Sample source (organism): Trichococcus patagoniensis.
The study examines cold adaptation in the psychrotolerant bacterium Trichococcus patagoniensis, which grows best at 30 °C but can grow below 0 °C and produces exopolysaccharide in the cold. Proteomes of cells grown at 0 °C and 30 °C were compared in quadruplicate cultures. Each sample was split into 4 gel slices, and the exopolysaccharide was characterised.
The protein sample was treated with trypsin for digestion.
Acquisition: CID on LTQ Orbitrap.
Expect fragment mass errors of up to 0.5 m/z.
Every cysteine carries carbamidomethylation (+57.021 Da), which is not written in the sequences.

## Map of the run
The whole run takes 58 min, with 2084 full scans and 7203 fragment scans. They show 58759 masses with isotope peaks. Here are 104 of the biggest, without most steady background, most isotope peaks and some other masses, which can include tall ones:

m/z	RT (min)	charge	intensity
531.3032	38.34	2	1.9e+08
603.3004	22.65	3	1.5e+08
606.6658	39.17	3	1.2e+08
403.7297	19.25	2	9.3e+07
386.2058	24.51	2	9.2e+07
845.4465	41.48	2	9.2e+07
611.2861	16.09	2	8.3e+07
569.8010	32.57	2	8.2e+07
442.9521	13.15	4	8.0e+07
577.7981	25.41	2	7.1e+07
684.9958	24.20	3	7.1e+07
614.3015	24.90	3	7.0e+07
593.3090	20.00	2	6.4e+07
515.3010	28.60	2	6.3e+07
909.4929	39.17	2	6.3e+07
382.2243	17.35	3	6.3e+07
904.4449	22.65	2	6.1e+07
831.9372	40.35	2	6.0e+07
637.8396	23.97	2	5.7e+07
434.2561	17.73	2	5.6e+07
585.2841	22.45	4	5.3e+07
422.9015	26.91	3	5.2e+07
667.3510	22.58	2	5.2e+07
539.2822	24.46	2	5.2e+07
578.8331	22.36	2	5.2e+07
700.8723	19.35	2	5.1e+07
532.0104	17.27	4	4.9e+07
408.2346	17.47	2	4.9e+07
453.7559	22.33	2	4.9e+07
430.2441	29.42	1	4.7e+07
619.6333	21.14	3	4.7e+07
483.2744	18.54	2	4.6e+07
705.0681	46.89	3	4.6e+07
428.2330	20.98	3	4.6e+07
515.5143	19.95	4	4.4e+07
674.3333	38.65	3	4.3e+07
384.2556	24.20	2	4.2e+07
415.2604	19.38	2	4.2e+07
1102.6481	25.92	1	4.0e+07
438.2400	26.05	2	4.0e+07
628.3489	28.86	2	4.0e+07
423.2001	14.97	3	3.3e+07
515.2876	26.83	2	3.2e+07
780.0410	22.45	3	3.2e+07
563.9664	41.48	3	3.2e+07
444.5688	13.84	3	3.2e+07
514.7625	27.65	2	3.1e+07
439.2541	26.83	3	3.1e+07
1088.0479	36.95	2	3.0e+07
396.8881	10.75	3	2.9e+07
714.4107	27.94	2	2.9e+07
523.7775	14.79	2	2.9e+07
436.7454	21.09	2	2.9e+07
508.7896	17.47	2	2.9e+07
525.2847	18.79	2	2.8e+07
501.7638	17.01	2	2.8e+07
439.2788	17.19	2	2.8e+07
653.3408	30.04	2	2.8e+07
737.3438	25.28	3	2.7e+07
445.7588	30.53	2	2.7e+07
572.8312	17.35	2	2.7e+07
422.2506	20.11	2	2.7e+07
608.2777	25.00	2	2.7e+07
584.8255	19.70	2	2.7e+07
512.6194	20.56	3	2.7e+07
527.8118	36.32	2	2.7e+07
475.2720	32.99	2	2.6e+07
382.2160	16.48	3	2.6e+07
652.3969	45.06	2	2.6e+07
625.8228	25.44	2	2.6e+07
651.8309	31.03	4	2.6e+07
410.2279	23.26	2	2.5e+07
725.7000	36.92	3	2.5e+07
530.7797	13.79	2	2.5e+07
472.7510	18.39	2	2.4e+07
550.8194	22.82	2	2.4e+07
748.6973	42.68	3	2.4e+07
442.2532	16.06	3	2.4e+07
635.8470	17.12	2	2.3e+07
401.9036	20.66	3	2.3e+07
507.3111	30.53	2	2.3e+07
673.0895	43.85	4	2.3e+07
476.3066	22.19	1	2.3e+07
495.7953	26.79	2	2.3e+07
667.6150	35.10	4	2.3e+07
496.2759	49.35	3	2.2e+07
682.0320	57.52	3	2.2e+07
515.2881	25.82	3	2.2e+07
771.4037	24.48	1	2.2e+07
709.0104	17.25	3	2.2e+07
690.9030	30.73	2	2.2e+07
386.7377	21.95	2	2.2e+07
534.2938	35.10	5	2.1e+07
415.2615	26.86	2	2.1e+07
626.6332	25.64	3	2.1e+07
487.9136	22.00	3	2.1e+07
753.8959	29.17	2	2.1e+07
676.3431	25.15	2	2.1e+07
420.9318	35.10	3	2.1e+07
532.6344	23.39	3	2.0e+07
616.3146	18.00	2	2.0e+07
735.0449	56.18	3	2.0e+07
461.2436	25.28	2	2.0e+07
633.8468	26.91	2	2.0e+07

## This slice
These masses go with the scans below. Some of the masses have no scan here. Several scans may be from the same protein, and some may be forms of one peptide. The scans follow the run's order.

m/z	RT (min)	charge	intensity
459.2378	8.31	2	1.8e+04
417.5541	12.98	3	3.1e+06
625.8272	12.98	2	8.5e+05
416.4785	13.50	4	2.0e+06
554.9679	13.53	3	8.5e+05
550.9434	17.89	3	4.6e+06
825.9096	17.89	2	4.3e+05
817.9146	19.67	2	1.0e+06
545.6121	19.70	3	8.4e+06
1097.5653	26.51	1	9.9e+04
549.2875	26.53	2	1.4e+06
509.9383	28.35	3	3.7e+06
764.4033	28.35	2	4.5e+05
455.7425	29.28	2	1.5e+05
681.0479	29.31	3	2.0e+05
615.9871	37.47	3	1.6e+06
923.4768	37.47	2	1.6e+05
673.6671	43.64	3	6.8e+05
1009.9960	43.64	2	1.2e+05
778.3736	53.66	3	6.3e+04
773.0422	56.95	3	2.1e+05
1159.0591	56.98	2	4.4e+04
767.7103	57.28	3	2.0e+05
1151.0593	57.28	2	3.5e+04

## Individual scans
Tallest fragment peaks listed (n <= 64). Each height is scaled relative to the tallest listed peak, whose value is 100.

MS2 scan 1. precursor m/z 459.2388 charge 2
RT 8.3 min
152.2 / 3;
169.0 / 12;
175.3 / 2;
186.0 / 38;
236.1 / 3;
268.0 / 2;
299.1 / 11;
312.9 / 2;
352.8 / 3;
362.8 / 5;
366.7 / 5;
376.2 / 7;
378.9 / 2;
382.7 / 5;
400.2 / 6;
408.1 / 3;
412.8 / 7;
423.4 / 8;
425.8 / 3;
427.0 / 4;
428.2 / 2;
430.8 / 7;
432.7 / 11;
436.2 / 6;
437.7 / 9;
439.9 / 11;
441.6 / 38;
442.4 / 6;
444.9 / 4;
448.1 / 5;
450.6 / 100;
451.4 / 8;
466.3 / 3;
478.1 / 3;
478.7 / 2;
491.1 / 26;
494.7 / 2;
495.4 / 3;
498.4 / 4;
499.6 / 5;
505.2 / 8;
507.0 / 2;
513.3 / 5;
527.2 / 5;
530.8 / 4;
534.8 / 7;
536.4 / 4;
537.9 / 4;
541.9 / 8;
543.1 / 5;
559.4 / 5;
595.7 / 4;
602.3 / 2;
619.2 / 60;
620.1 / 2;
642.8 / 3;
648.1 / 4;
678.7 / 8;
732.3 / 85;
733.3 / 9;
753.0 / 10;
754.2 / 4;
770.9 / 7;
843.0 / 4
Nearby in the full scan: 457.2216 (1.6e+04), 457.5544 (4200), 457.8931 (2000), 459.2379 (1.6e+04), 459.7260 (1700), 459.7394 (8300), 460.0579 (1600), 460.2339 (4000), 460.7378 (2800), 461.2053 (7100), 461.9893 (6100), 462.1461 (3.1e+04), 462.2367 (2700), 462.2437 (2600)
First choice: GQLQDTGAK [near certain]
Marked peaks:
m/z 732.3: y7
m/z 619.2: y6
m/z 186.0: b2
m/z 491.1: y5
m/z 169.0: b2-NH3
m/z 299.1: b3
m/z 733.3: y7 isotope
m/z 376.2: y4
m/z 427.0: b4
m/z 620.1: y6 isotope

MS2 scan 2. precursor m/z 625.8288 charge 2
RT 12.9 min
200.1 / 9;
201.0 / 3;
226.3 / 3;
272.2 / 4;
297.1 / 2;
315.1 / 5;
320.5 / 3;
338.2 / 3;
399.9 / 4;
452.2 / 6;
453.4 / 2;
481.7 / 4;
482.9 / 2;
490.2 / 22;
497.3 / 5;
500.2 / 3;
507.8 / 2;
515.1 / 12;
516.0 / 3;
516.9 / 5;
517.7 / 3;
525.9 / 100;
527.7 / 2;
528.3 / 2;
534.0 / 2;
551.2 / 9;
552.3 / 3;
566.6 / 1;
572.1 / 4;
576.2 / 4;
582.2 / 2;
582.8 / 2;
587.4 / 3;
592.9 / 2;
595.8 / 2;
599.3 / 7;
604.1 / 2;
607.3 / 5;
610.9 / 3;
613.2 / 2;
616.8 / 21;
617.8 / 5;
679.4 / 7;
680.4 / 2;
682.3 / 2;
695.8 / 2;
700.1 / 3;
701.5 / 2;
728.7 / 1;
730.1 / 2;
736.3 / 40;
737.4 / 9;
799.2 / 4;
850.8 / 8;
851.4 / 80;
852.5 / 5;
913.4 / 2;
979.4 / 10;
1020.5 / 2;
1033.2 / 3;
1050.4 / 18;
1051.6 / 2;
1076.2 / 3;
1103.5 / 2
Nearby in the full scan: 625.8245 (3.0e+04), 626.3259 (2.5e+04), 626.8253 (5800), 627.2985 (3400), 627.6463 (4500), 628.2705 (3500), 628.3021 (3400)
First choice: SIAKDGGAVNYR [near certain]
Marked peaks:
m/z 525.9: y10^2+
m/z 851.4: y8
m/z 736.3: y7
m/z 490.2: y9^2+
m/z 616.8: prec-H2O^2+
m/z 1050.4: y10
m/z 515.1: b5
m/z 979.4: y9
m/z 737.4: y7 isotope
m/z 551.2: y4
m/z 679.4: y6
m/z 452.2: y3
m/z 852.5: y8 isotope
m/z 799.2: b9
m/z 572.1: b6
m/z 272.2: b3
m/z 338.2: y2
m/z 516.0: b5 isotope
m/z 552.3: y4 isotope
m/z 682.3: b8-H2O
m/z 680.4: y6 isotope
m/z 582.2: y11^2+
m/z 604.1: y5-H2O
m/z 913.4: b10
m/z 1051.6: y10 isotope

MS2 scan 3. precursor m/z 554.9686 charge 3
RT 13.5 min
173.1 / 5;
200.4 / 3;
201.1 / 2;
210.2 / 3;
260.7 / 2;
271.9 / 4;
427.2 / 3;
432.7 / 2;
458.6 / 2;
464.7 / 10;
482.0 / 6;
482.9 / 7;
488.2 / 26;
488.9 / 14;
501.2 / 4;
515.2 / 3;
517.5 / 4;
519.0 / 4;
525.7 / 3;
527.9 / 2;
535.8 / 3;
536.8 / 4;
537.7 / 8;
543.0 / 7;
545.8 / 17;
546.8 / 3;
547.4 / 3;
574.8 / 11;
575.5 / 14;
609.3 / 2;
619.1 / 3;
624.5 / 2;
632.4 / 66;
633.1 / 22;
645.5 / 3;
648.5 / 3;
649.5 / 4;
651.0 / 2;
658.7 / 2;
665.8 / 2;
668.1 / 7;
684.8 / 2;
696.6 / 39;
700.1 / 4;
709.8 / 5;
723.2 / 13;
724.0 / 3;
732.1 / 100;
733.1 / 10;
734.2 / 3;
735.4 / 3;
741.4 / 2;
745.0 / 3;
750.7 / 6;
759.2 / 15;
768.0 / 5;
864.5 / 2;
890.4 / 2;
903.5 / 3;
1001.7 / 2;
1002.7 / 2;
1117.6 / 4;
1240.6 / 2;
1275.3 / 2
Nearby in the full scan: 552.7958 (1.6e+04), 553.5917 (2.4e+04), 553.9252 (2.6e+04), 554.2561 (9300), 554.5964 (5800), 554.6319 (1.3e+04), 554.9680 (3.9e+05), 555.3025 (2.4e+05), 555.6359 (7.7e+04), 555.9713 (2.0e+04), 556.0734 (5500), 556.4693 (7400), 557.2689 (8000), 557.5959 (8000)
Against scan 2, this peptide measures about 412.24 Da heavier. Recurring here: scan 2's b5. Shifted by that mass, divided by the ion's charge: that scan's y3 to 864.5 (y7 here), y9^2+ to 696.6 (y13^2+ here), y10^2+ to 732.1 (y14^2+ here).
First choice: SIAKDGGAVNYRGQVK [near certain]
Marked peaks:
m/z 732.1: y14^2+
m/z 632.4: y12^2+
m/z 696.6: y13^2+
m/z 488.2: y14^3+
m/z 759.2: b15^2+
m/z 723.2: y14-H2O^2+
m/z 574.8: y11^2+
m/z 464.7: y13^3+
m/z 173.1: a2
m/z 515.2: b5
m/z 645.5: b13^2+
m/z 201.1: b2
m/z 864.5: y7

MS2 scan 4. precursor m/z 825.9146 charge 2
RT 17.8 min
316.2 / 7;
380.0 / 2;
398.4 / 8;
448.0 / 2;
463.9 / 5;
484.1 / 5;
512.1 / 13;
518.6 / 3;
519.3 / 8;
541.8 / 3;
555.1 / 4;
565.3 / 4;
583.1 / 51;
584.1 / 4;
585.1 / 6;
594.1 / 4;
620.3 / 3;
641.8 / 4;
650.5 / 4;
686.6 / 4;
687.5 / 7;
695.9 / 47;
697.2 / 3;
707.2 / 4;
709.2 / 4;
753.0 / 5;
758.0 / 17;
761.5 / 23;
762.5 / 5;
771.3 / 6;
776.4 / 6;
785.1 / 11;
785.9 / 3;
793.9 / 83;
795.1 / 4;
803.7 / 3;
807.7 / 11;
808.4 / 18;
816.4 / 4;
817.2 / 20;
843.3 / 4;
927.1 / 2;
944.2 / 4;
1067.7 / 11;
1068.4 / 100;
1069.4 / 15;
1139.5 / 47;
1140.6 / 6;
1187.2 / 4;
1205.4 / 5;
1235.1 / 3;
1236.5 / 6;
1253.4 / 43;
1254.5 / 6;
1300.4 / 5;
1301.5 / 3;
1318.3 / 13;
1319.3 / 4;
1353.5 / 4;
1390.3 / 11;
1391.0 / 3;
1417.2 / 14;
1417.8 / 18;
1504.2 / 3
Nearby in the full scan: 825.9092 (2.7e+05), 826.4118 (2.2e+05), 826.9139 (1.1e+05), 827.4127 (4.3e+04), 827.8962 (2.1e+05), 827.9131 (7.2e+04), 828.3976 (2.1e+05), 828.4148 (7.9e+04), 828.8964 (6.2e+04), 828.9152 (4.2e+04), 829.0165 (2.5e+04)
First choice: M[Oxidation]IHNAPYTSSSIVSK [near certain]
Marked peaks:
m/z 1068.4: y10
m/z 583.1: b5
m/z 695.9: y13^2+
m/z 1139.5: y11
m/z 1253.4: y12
m/z 1417.8: b13
m/z 808.4: y8
m/z 1069.4: y10 isotope
m/z 1318.3: b12
m/z 512.1: b4
m/z 1390.3: y13
m/z 1236.5: y12-NH3
m/z 1254.5: y12 isotope
m/z 1140.6: y11 isotope
m/z 1300.4: b12-H2O
m/z 484.1: a4
m/z 1205.4: b11
m/z 1319.3: b12 isotope
m/z 584.1: b5 isotope
m/z 843.3: b7
m/z 944.2: b8
m/z 707.2: y7
m/z 555.1: a5
m/z 620.3: y6
m/z 927.1: b8-NH3
m/z 380.0: b3-H2O

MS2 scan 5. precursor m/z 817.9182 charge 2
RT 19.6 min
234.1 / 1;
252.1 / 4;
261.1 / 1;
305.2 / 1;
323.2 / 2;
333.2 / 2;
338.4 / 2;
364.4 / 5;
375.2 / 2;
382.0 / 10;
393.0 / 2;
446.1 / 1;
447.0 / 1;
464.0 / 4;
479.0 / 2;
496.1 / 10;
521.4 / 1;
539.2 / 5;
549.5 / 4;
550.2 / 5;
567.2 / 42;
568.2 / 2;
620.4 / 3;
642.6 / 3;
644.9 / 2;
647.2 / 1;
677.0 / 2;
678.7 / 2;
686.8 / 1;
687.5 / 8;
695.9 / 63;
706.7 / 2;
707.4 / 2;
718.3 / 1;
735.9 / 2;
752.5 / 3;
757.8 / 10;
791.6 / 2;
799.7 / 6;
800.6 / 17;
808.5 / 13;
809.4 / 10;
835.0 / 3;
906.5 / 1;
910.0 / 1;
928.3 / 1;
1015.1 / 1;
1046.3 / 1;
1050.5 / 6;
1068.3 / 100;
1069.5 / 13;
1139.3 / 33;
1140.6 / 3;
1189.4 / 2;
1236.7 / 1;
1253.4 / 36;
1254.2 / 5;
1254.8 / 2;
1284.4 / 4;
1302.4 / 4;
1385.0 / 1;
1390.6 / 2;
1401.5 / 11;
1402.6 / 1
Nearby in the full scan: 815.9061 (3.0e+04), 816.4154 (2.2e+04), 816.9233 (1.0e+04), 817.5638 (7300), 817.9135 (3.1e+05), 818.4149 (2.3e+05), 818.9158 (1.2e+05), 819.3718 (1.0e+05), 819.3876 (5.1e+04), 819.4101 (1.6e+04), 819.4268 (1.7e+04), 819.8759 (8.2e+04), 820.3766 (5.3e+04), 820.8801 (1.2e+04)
Compared with scan 4, this peptide measures about 15.99 Da lighter. The peaks in common include that scan's y6, y10, y11, y12, y13 and y13^2+. Moved by the same mass: scan 4's b4 to 496.1, b5 to 567.2, b11 to 1189.4, b12 to 1302.4, b13 to 1401.5.
First choice: MIHNAPYTSSSIVSK [near certain]
Marked peaks:
m/z 1068.3: y10
m/z 695.9: y13^2+
m/z 567.2: b5
m/z 1253.4: y12
m/z 1139.3: y11
m/z 1069.5: y10 isotope
m/z 1401.5: b13
m/z 496.1: b4
m/z 382.0: b3
m/z 1050.5: y10-H2O
m/z 550.2: b5-NH3
m/z 539.2: a5
m/z 1284.4: b12-H2O
m/z 1302.4: b12
m/z 752.5: y14^2+
m/z 620.4: y6
m/z 1189.4: b11
m/z 1390.6: y13
m/z 568.2: b5 isotope
m/z 1402.6: b13 isotope

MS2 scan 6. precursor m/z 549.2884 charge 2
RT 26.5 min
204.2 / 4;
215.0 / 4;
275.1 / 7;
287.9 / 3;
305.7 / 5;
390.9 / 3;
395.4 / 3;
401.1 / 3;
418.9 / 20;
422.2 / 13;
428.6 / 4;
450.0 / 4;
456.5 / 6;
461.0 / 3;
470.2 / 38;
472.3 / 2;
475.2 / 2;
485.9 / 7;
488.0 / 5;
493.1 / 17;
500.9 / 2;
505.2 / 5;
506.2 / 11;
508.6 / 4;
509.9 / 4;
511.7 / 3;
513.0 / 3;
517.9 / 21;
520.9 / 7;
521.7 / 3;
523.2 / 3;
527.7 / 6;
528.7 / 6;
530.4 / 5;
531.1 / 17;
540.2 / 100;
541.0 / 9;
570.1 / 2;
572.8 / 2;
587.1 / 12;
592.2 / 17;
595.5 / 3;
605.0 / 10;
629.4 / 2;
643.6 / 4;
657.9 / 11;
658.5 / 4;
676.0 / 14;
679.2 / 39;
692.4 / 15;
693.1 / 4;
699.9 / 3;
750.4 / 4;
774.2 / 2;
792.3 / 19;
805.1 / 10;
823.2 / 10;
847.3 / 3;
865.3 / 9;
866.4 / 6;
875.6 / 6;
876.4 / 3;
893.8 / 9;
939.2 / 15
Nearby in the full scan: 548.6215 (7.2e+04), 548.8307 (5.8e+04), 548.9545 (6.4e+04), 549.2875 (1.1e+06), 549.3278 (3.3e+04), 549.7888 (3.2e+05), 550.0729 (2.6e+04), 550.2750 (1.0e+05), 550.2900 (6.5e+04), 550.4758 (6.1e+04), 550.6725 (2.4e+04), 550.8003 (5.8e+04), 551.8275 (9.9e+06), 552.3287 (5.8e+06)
First choice: GTM[Oxidation]LSVAFAGK [near certain]
Marked peaks:
m/z 540.2: prec-H2O^2+
m/z 679.2: y7
m/z 470.2: y9^2+
m/z 418.9: b4
m/z 792.3: y8
m/z 592.2: y6
m/z 493.1: y5
m/z 939.2: y9
m/z 676.0: b7
m/z 422.2: y4
m/z 587.1: b6-H2O
m/z 506.2: b5
m/z 823.2: b8
m/z 805.1: b8-H2O
m/z 605.0: b6
m/z 275.1: y3
m/z 488.0: b5-H2O
m/z 287.9: b3-H2O
m/z 401.1: b4-H2O
m/z 774.2: y8-H2O

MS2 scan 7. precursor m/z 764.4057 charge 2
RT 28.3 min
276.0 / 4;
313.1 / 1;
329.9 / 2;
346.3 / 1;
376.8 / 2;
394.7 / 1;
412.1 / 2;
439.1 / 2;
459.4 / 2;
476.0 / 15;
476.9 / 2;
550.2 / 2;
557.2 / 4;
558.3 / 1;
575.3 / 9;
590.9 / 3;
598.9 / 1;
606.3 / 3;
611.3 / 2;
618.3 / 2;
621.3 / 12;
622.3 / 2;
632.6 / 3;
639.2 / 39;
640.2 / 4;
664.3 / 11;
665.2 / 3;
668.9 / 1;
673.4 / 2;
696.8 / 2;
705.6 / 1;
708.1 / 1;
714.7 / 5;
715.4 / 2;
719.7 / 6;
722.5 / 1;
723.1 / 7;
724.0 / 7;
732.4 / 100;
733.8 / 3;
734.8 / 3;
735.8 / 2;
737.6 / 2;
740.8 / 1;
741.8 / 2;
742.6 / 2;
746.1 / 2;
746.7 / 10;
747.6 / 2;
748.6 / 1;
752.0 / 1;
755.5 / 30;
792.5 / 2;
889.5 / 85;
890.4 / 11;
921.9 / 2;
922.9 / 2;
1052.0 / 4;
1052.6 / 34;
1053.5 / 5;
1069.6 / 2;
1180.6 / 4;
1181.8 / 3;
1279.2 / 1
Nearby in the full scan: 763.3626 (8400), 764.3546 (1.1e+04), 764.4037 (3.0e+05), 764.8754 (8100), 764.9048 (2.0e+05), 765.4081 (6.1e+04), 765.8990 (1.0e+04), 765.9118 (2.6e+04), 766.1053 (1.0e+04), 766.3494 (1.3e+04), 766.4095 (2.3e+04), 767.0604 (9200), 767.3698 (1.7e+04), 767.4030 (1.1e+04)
First choice: VTM[Oxidation]KYPSVFLNGR [near certain]
Marked peaks:
m/z 889.5: y8
m/z 639.2: b5
m/z 1052.6: y9
m/z 755.5: prec-H2O^2+
m/z 476.0: b4
m/z 621.3: b5-H2O
m/z 664.3: y11^2+
m/z 890.4: y8 isotope
m/z 1053.5: y9 isotope
m/z 1180.6: y10
m/z 640.2: b5 isotope
m/z 1181.8: y10 isotope
m/z 606.3: y5
m/z 590.9: y10^2+
m/z 1069.6: b9
m/z 329.9: b3-H2O
m/z 476.9: b4 isotope

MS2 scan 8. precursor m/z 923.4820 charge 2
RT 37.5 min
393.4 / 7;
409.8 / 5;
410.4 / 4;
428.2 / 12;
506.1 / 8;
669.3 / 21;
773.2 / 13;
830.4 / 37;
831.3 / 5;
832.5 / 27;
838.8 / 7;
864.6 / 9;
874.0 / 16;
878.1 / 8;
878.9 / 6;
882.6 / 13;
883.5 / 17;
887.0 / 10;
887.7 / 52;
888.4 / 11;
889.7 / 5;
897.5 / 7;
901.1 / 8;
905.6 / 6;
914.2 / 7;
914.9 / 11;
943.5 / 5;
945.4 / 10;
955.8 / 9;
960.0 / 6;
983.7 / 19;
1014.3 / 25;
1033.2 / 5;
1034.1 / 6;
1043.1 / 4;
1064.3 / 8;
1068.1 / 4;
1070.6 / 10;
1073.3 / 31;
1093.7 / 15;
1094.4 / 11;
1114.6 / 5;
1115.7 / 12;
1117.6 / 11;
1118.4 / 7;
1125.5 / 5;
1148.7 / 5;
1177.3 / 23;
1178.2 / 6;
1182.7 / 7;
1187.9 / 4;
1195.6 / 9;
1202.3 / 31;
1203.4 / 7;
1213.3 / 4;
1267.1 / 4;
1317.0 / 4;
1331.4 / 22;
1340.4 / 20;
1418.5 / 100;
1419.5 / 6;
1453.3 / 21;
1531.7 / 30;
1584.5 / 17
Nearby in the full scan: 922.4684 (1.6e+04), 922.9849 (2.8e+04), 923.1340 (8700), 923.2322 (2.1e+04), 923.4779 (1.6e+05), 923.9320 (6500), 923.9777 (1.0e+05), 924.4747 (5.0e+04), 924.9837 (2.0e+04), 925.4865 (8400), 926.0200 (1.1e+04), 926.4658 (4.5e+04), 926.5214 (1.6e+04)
First choice: VSKISEEQLYYLMSR [near certain]
Marked peaks:
m/z 1418.5: y11
m/z 830.4: y13^2+
m/z 1202.3: y9
m/z 1073.3: y8
m/z 1531.7: y12
m/z 1014.3: b9
m/z 1177.3: b10
m/z 1331.4: y10
m/z 669.3: y5
m/z 1453.3: b12
m/z 1340.4: b11
m/z 1584.5: b13
m/z 874.0: y14^2+
m/z 773.2: b7
m/z 428.2: b4
m/z 945.4: y7
m/z 506.1: y4
m/z 901.1: b8
m/z 1203.4: y9 isotope
m/z 1178.2: b10 isotope
m/z 1419.5: y11 isotope

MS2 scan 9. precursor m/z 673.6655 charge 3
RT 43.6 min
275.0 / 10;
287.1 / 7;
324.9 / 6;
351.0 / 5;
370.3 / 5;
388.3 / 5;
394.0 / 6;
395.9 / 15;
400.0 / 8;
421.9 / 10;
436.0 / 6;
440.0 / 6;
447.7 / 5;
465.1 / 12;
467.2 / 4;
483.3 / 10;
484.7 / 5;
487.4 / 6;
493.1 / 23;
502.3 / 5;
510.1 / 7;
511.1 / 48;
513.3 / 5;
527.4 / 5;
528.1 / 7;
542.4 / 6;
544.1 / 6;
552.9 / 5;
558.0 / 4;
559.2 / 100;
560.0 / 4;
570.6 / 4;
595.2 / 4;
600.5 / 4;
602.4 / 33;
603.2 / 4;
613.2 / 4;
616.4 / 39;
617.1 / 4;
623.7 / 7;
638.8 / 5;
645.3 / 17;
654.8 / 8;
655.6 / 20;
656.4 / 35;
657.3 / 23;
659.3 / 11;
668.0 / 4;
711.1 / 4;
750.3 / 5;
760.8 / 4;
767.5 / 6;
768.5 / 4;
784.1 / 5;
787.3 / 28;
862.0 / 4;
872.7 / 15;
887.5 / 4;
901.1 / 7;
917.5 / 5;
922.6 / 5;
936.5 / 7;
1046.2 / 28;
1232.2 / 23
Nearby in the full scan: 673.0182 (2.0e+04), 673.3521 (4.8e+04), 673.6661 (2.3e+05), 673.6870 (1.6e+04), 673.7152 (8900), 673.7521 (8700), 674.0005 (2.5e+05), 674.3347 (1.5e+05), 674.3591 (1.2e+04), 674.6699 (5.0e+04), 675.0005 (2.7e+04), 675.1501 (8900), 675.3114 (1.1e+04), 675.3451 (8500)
First choice: AVALENATM[Oxidation]EWIDGNLGAK [near certain]
Marked peaks:
m/z 559.2: y6
m/z 616.4: b11^2+ or y11-H2O^2+
m/z 1046.2: b10
m/z 787.3: y8
m/z 872.7: b16^2+
m/z 275.0: y3
m/z 487.4: y9^2+
m/z 388.3: y4
m/z 502.3: y5
m/z 917.5: b9
m/z 560.0: y6 isotope

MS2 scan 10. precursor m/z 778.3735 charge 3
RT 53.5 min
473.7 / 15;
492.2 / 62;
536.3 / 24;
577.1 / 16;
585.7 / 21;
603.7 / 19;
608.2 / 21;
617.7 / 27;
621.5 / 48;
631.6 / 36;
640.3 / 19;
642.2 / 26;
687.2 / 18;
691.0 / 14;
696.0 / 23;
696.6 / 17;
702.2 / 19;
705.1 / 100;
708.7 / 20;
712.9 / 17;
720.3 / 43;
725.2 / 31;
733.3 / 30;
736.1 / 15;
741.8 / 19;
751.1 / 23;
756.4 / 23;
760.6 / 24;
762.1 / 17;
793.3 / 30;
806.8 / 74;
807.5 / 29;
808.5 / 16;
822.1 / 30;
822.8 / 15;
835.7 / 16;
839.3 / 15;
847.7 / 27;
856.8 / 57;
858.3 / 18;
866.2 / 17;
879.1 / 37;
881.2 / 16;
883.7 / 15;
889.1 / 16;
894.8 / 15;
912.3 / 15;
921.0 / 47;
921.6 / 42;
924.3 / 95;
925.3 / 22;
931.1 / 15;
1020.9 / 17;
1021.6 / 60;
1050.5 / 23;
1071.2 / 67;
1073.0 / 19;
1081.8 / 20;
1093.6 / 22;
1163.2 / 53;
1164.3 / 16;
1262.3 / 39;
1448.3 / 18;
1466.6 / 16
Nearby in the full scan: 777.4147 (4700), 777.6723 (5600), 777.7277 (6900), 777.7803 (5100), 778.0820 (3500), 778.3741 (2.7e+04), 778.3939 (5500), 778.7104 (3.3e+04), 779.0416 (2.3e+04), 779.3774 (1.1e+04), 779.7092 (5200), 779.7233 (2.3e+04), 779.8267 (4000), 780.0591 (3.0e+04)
First choice: GLSESQATEM[Oxidation]IVM[Oxidation]GFVEPFTK [near certain]
Marked peaks:
m/z 705.1: b13^2+
m/z 924.3: y8
m/z 1071.2: y9
m/z 492.2: y4
m/z 856.8: b16^2+
m/z 720.3: y6
m/z 921.6: b17^2+
m/z 1262.3: b12
m/z 631.6: b12^2+
m/z 807.5: b15^2+
m/z 642.2: y11^2+
m/z 536.3: y9^2+
m/z 1050.5: b10
m/z 925.3: y8 isotope
m/z 585.7: y10^2+
m/z 1081.8: y19^2+
m/z 1073.0: y19-H2O^2+
m/z 702.2: y6-H2O
m/z 866.2: y15^2+
m/z 1466.6: b14
m/z 912.3: b17-H2O^2+

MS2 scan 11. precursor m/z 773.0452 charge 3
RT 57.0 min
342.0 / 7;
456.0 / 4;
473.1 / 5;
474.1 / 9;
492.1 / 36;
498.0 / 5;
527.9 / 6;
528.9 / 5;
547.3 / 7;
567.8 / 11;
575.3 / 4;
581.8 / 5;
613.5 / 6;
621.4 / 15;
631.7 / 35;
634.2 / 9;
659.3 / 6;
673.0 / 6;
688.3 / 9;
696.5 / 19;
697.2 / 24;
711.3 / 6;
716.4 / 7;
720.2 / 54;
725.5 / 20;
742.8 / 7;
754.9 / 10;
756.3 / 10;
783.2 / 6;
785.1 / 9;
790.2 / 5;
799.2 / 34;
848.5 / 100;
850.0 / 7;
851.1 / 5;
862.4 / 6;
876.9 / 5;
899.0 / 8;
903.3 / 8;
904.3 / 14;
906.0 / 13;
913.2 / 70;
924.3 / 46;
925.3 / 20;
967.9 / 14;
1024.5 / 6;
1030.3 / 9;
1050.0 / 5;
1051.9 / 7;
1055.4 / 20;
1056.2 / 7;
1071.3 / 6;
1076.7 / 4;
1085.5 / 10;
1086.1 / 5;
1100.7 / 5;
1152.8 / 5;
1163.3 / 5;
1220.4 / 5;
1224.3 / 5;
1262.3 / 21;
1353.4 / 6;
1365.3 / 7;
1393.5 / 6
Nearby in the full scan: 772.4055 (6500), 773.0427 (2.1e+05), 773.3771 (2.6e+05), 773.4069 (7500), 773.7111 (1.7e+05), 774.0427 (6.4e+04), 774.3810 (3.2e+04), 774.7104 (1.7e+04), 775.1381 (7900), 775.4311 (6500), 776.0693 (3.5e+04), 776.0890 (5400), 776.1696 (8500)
Against scan 10, this peptide measures about 15.98 Da lighter. Shared peaks include that scan's b12^2+, y4, y6 and y8. Shifted by that mass, divided by the ion's charge: scan 10's b13^2+ to 697.2, b15^2+ to 799.2, b16^2+ to 848.5, b17^2+ to 913.2, y9 to 1055.4.
First choice: GLSESQATEM[Oxidation]IVMGFVEPFTK [near certain]
Marked peaks:
m/z 848.5: b16^2+
m/z 913.2: b17^2+
m/z 720.2: y6
m/z 924.3: y8
m/z 492.1: y4
m/z 631.7: b12^2+
m/z 799.2: b15^2+
m/z 697.2: b13^2+
m/z 725.5: b14^2+
m/z 1055.4: y9
m/z 925.3: y8 isotope
m/z 904.3: b17-H2O^2+
m/z 756.3: b8-H2O
m/z 474.1: b5
m/z 634.2: y11^2+
m/z 688.3: b13-H2O^2+
m/z 1030.3: y18^2+
m/z 903.3: b9
m/z 1056.2: y9 isotope
m/z 1393.5: b13
m/z 1086.1: b20^2+
m/z 1163.3: b11
m/z 790.2: b15-H2O^2+

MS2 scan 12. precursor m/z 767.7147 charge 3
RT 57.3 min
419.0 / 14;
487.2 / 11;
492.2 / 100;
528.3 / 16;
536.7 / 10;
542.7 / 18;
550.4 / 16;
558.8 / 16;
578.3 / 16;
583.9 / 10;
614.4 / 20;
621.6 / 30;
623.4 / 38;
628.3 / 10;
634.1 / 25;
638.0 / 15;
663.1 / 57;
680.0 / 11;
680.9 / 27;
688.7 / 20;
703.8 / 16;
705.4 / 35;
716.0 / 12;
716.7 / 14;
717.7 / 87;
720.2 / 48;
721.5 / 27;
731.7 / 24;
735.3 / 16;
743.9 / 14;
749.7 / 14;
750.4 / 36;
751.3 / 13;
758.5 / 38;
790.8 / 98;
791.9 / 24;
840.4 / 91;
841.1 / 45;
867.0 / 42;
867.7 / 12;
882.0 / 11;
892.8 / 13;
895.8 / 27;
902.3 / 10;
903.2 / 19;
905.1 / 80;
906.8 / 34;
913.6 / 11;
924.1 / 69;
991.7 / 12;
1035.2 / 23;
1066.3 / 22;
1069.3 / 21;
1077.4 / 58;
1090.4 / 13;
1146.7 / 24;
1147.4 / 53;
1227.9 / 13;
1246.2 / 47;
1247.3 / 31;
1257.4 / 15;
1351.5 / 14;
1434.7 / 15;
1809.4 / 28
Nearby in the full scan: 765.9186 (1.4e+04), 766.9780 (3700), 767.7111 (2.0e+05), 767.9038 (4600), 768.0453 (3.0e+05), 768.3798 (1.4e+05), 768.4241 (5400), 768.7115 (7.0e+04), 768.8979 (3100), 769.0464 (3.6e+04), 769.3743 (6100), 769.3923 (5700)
Relative to scan 11, this peptide measures about 15.99 Da lighter. The peaks in common include that scan's b9, y4, y6, y8 and y11^2+. Moved by the same mass, divided by the ion's charge: that scan's b11 to 1147.4, b12^2+ to 623.4, b14^2+ to 717.7, b16^2+ to 840.4, b17^2+ to 905.1.
First choice: GLSESQATEMIVMGFVEPFTK [near certain]
Marked peaks:
m/z 492.2: y4
m/z 840.4: b16^2+
m/z 717.7: b14^2+
m/z 905.1: b17^2+
m/z 924.1: y8
m/z 1147.4: b11
m/z 720.2: y6
m/z 1246.2: b12
m/z 867.0: y7
m/z 623.4: b12^2+
m/z 1247.3: b12 isotope
m/z 1809.4: b17
m/z 634.1: y11^2+
m/z 1066.3: y19^2+
m/z 903.2: b9
m/z 528.3: y9^2+
m/z 680.0: b13-H2O^2+
m/z 583.9: b6-H2O

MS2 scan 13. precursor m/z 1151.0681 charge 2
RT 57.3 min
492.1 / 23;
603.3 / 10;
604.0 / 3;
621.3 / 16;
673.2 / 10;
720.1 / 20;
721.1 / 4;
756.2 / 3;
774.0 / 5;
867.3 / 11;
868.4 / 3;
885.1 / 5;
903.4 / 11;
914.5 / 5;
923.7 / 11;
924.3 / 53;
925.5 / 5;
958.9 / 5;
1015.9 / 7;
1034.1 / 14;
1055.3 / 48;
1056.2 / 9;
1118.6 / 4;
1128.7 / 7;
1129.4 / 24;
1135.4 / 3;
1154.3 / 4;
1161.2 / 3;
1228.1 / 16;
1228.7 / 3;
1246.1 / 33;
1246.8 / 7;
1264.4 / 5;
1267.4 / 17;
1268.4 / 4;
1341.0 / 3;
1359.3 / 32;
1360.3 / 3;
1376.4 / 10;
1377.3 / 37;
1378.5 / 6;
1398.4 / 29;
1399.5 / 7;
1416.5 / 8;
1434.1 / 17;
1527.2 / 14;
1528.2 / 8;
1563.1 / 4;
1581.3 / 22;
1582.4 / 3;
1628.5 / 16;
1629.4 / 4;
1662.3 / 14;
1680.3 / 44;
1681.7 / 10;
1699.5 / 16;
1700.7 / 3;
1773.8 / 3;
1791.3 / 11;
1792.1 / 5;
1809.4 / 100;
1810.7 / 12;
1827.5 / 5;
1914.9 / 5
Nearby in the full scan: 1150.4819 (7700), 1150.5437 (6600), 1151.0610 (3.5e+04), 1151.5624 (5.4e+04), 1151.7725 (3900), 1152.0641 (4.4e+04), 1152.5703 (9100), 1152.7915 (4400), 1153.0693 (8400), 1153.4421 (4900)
Same neutral mass as scan 12, in a different charge state and at about the same time. Recurring here: that scan's b9, b12, b17, y4, y6, y7 and y8.
First choice: GLSESQATEMIVMGFVEPFTK [near certain]
Marked peaks:
m/z 1809.4: b17
m/z 924.3: y8
m/z 1055.3: y9
m/z 1680.3: b16
m/z 1377.3: b13
m/z 1246.1: b12
m/z 1359.3: b13-H2O
m/z 1398.4: y12
m/z 1129.4: b11-H2O
m/z 492.1: y4
m/z 1581.3: b15
m/z 720.1: y6
m/z 1267.4: y11
m/z 1699.5: y15
m/z 1628.5: y14
m/z 621.3: y5
m/z 1662.3: b16-H2O
m/z 1034.1: b10
m/z 1810.7: y16-NH3
m/z 903.4: b9
m/z 867.3: y7
m/z 673.2: b7
m/z 1056.2: y9 isotope
m/z 1416.5: b14-H2O
m/z 1399.5: y12 isotope
m/z 774.0: b8
m/z 885.1: b9-H2O
m/z 1827.5: y16
m/z 914.5: y16^2+
m/z 925.5: y8 isotope
m/z 1154.3: y10
m/z 721.1: y6 isotope
m/z 1268.4: y11 isotope
m/z 1629.4: y14 isotope
m/z 756.2: b8-H2O
m/z 1582.4: b15 isotope
m/z 868.4: y7 isotope
m/z 1700.7: y15 isotope

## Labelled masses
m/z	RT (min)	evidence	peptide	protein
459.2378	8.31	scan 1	GQLQDTGAK	Iron-regulated ABC transporter membrane component SufB (A0A2T5IIW4)
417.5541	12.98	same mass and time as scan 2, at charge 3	SIAKDGGAVNYR	Iron-regulated ABC transporter membrane component SufB (A0A2T5IIW4)
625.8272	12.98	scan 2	SIAKDGGAVNYR	Iron-regulated ABC transporter membrane component SufB (A0A2T5IIW4)
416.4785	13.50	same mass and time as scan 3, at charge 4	SIAKDGGAVNYRGQVK	Iron-regulated ABC transporter membrane component SufB (A0A2T5IIW4)
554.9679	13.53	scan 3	SIAKDGGAVNYRGQVK	Iron-regulated ABC transporter membrane component SufB (A0A2T5IIW4)
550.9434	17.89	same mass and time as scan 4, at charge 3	M[Oxidation]IHNAPYTSSSIVSK	Iron-regulated ABC transporter membrane component SufB (A0A2T5IIW4)
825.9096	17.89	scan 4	M[Oxidation]IHNAPYTSSSIVSK	Iron-regulated ABC transporter membrane component SufB (A0A2T5IIW4)
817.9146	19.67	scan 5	MIHNAPYTSSSIVSK	Iron-regulated ABC transporter membrane component SufB (A0A2T5IIW4)
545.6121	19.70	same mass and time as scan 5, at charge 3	MIHNAPYTSSSIVSK	Iron-regulated ABC transporter membrane component SufB (A0A2T5IIW4)
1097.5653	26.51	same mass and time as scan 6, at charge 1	GTM[Oxidation]LSVAFAGK	Iron-regulated ABC transporter membrane component SufB (A0A2T5IIW4)
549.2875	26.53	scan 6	GTM[Oxidation]LSVAFAGK	Iron-regulated ABC transporter membrane component SufB (A0A2T5IIW4)
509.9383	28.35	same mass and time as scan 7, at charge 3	VTM[Oxidation]KYPSVFLNGR	Iron-regulated ABC transporter membrane component SufB (A0A2T5IIW4)
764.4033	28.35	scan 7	VTM[Oxidation]KYPSVFLNGR	Iron-regulated ABC transporter membrane component SufB (A0A2T5IIW4)
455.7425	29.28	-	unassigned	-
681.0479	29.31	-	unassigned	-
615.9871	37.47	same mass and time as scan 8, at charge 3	VSKISEEQLYYLMSR	Iron-regulated ABC transporter membrane component SufB (A0A2T5IIW4)
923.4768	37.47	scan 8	VSKISEEQLYYLMSR	Iron-regulated ABC transporter membrane component SufB (A0A2T5IIW4)
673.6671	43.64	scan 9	AVALENATM[Oxidation]EWIDGNLGAK	Iron-regulated ABC transporter membrane component SufB (A0A2T5IIW4)
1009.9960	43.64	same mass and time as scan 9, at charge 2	AVALENATM[Oxidation]EWIDGNLGAK	Iron-regulated ABC transporter membrane component SufB (A0A2T5IIW4)
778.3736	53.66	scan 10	GLSESQATEM[Oxidation]IVM[Oxidation]GFVEPFTK	Iron-regulated ABC transporter membrane component SufB (A0A2T5IIW4)
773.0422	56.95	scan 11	GLSESQATEM[Oxidation]IVMGFVEPFTK	Iron-regulated ABC transporter membrane component SufB (A0A2T5IIW4)
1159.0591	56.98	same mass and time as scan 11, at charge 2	GLSESQATEM[Oxidation]IVMGFVEPFTK	Iron-regulated ABC transporter membrane component SufB (A0A2T5IIW4)
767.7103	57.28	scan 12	GLSESQATEMIVMGFVEPFTK	Iron-regulated ABC transporter membrane component SufB (A0A2T5IIW4)
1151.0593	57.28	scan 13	GLSESQATEMIVMGFVEPFTK	Iron-regulated ABC transporter membrane component SufB (A0A2T5IIW4)

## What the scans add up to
- Scans 1, 2, 3, 4, 5, 6, 7, 8, 9, 10, 11, 12 and 13: 9 peptides of Iron-regulated ABC transporter membrane component SufB (C8U37_11210, A0A2T5IIW4). These scans cover residues 275-306, 310-360 and 406-441 of its 464 residues.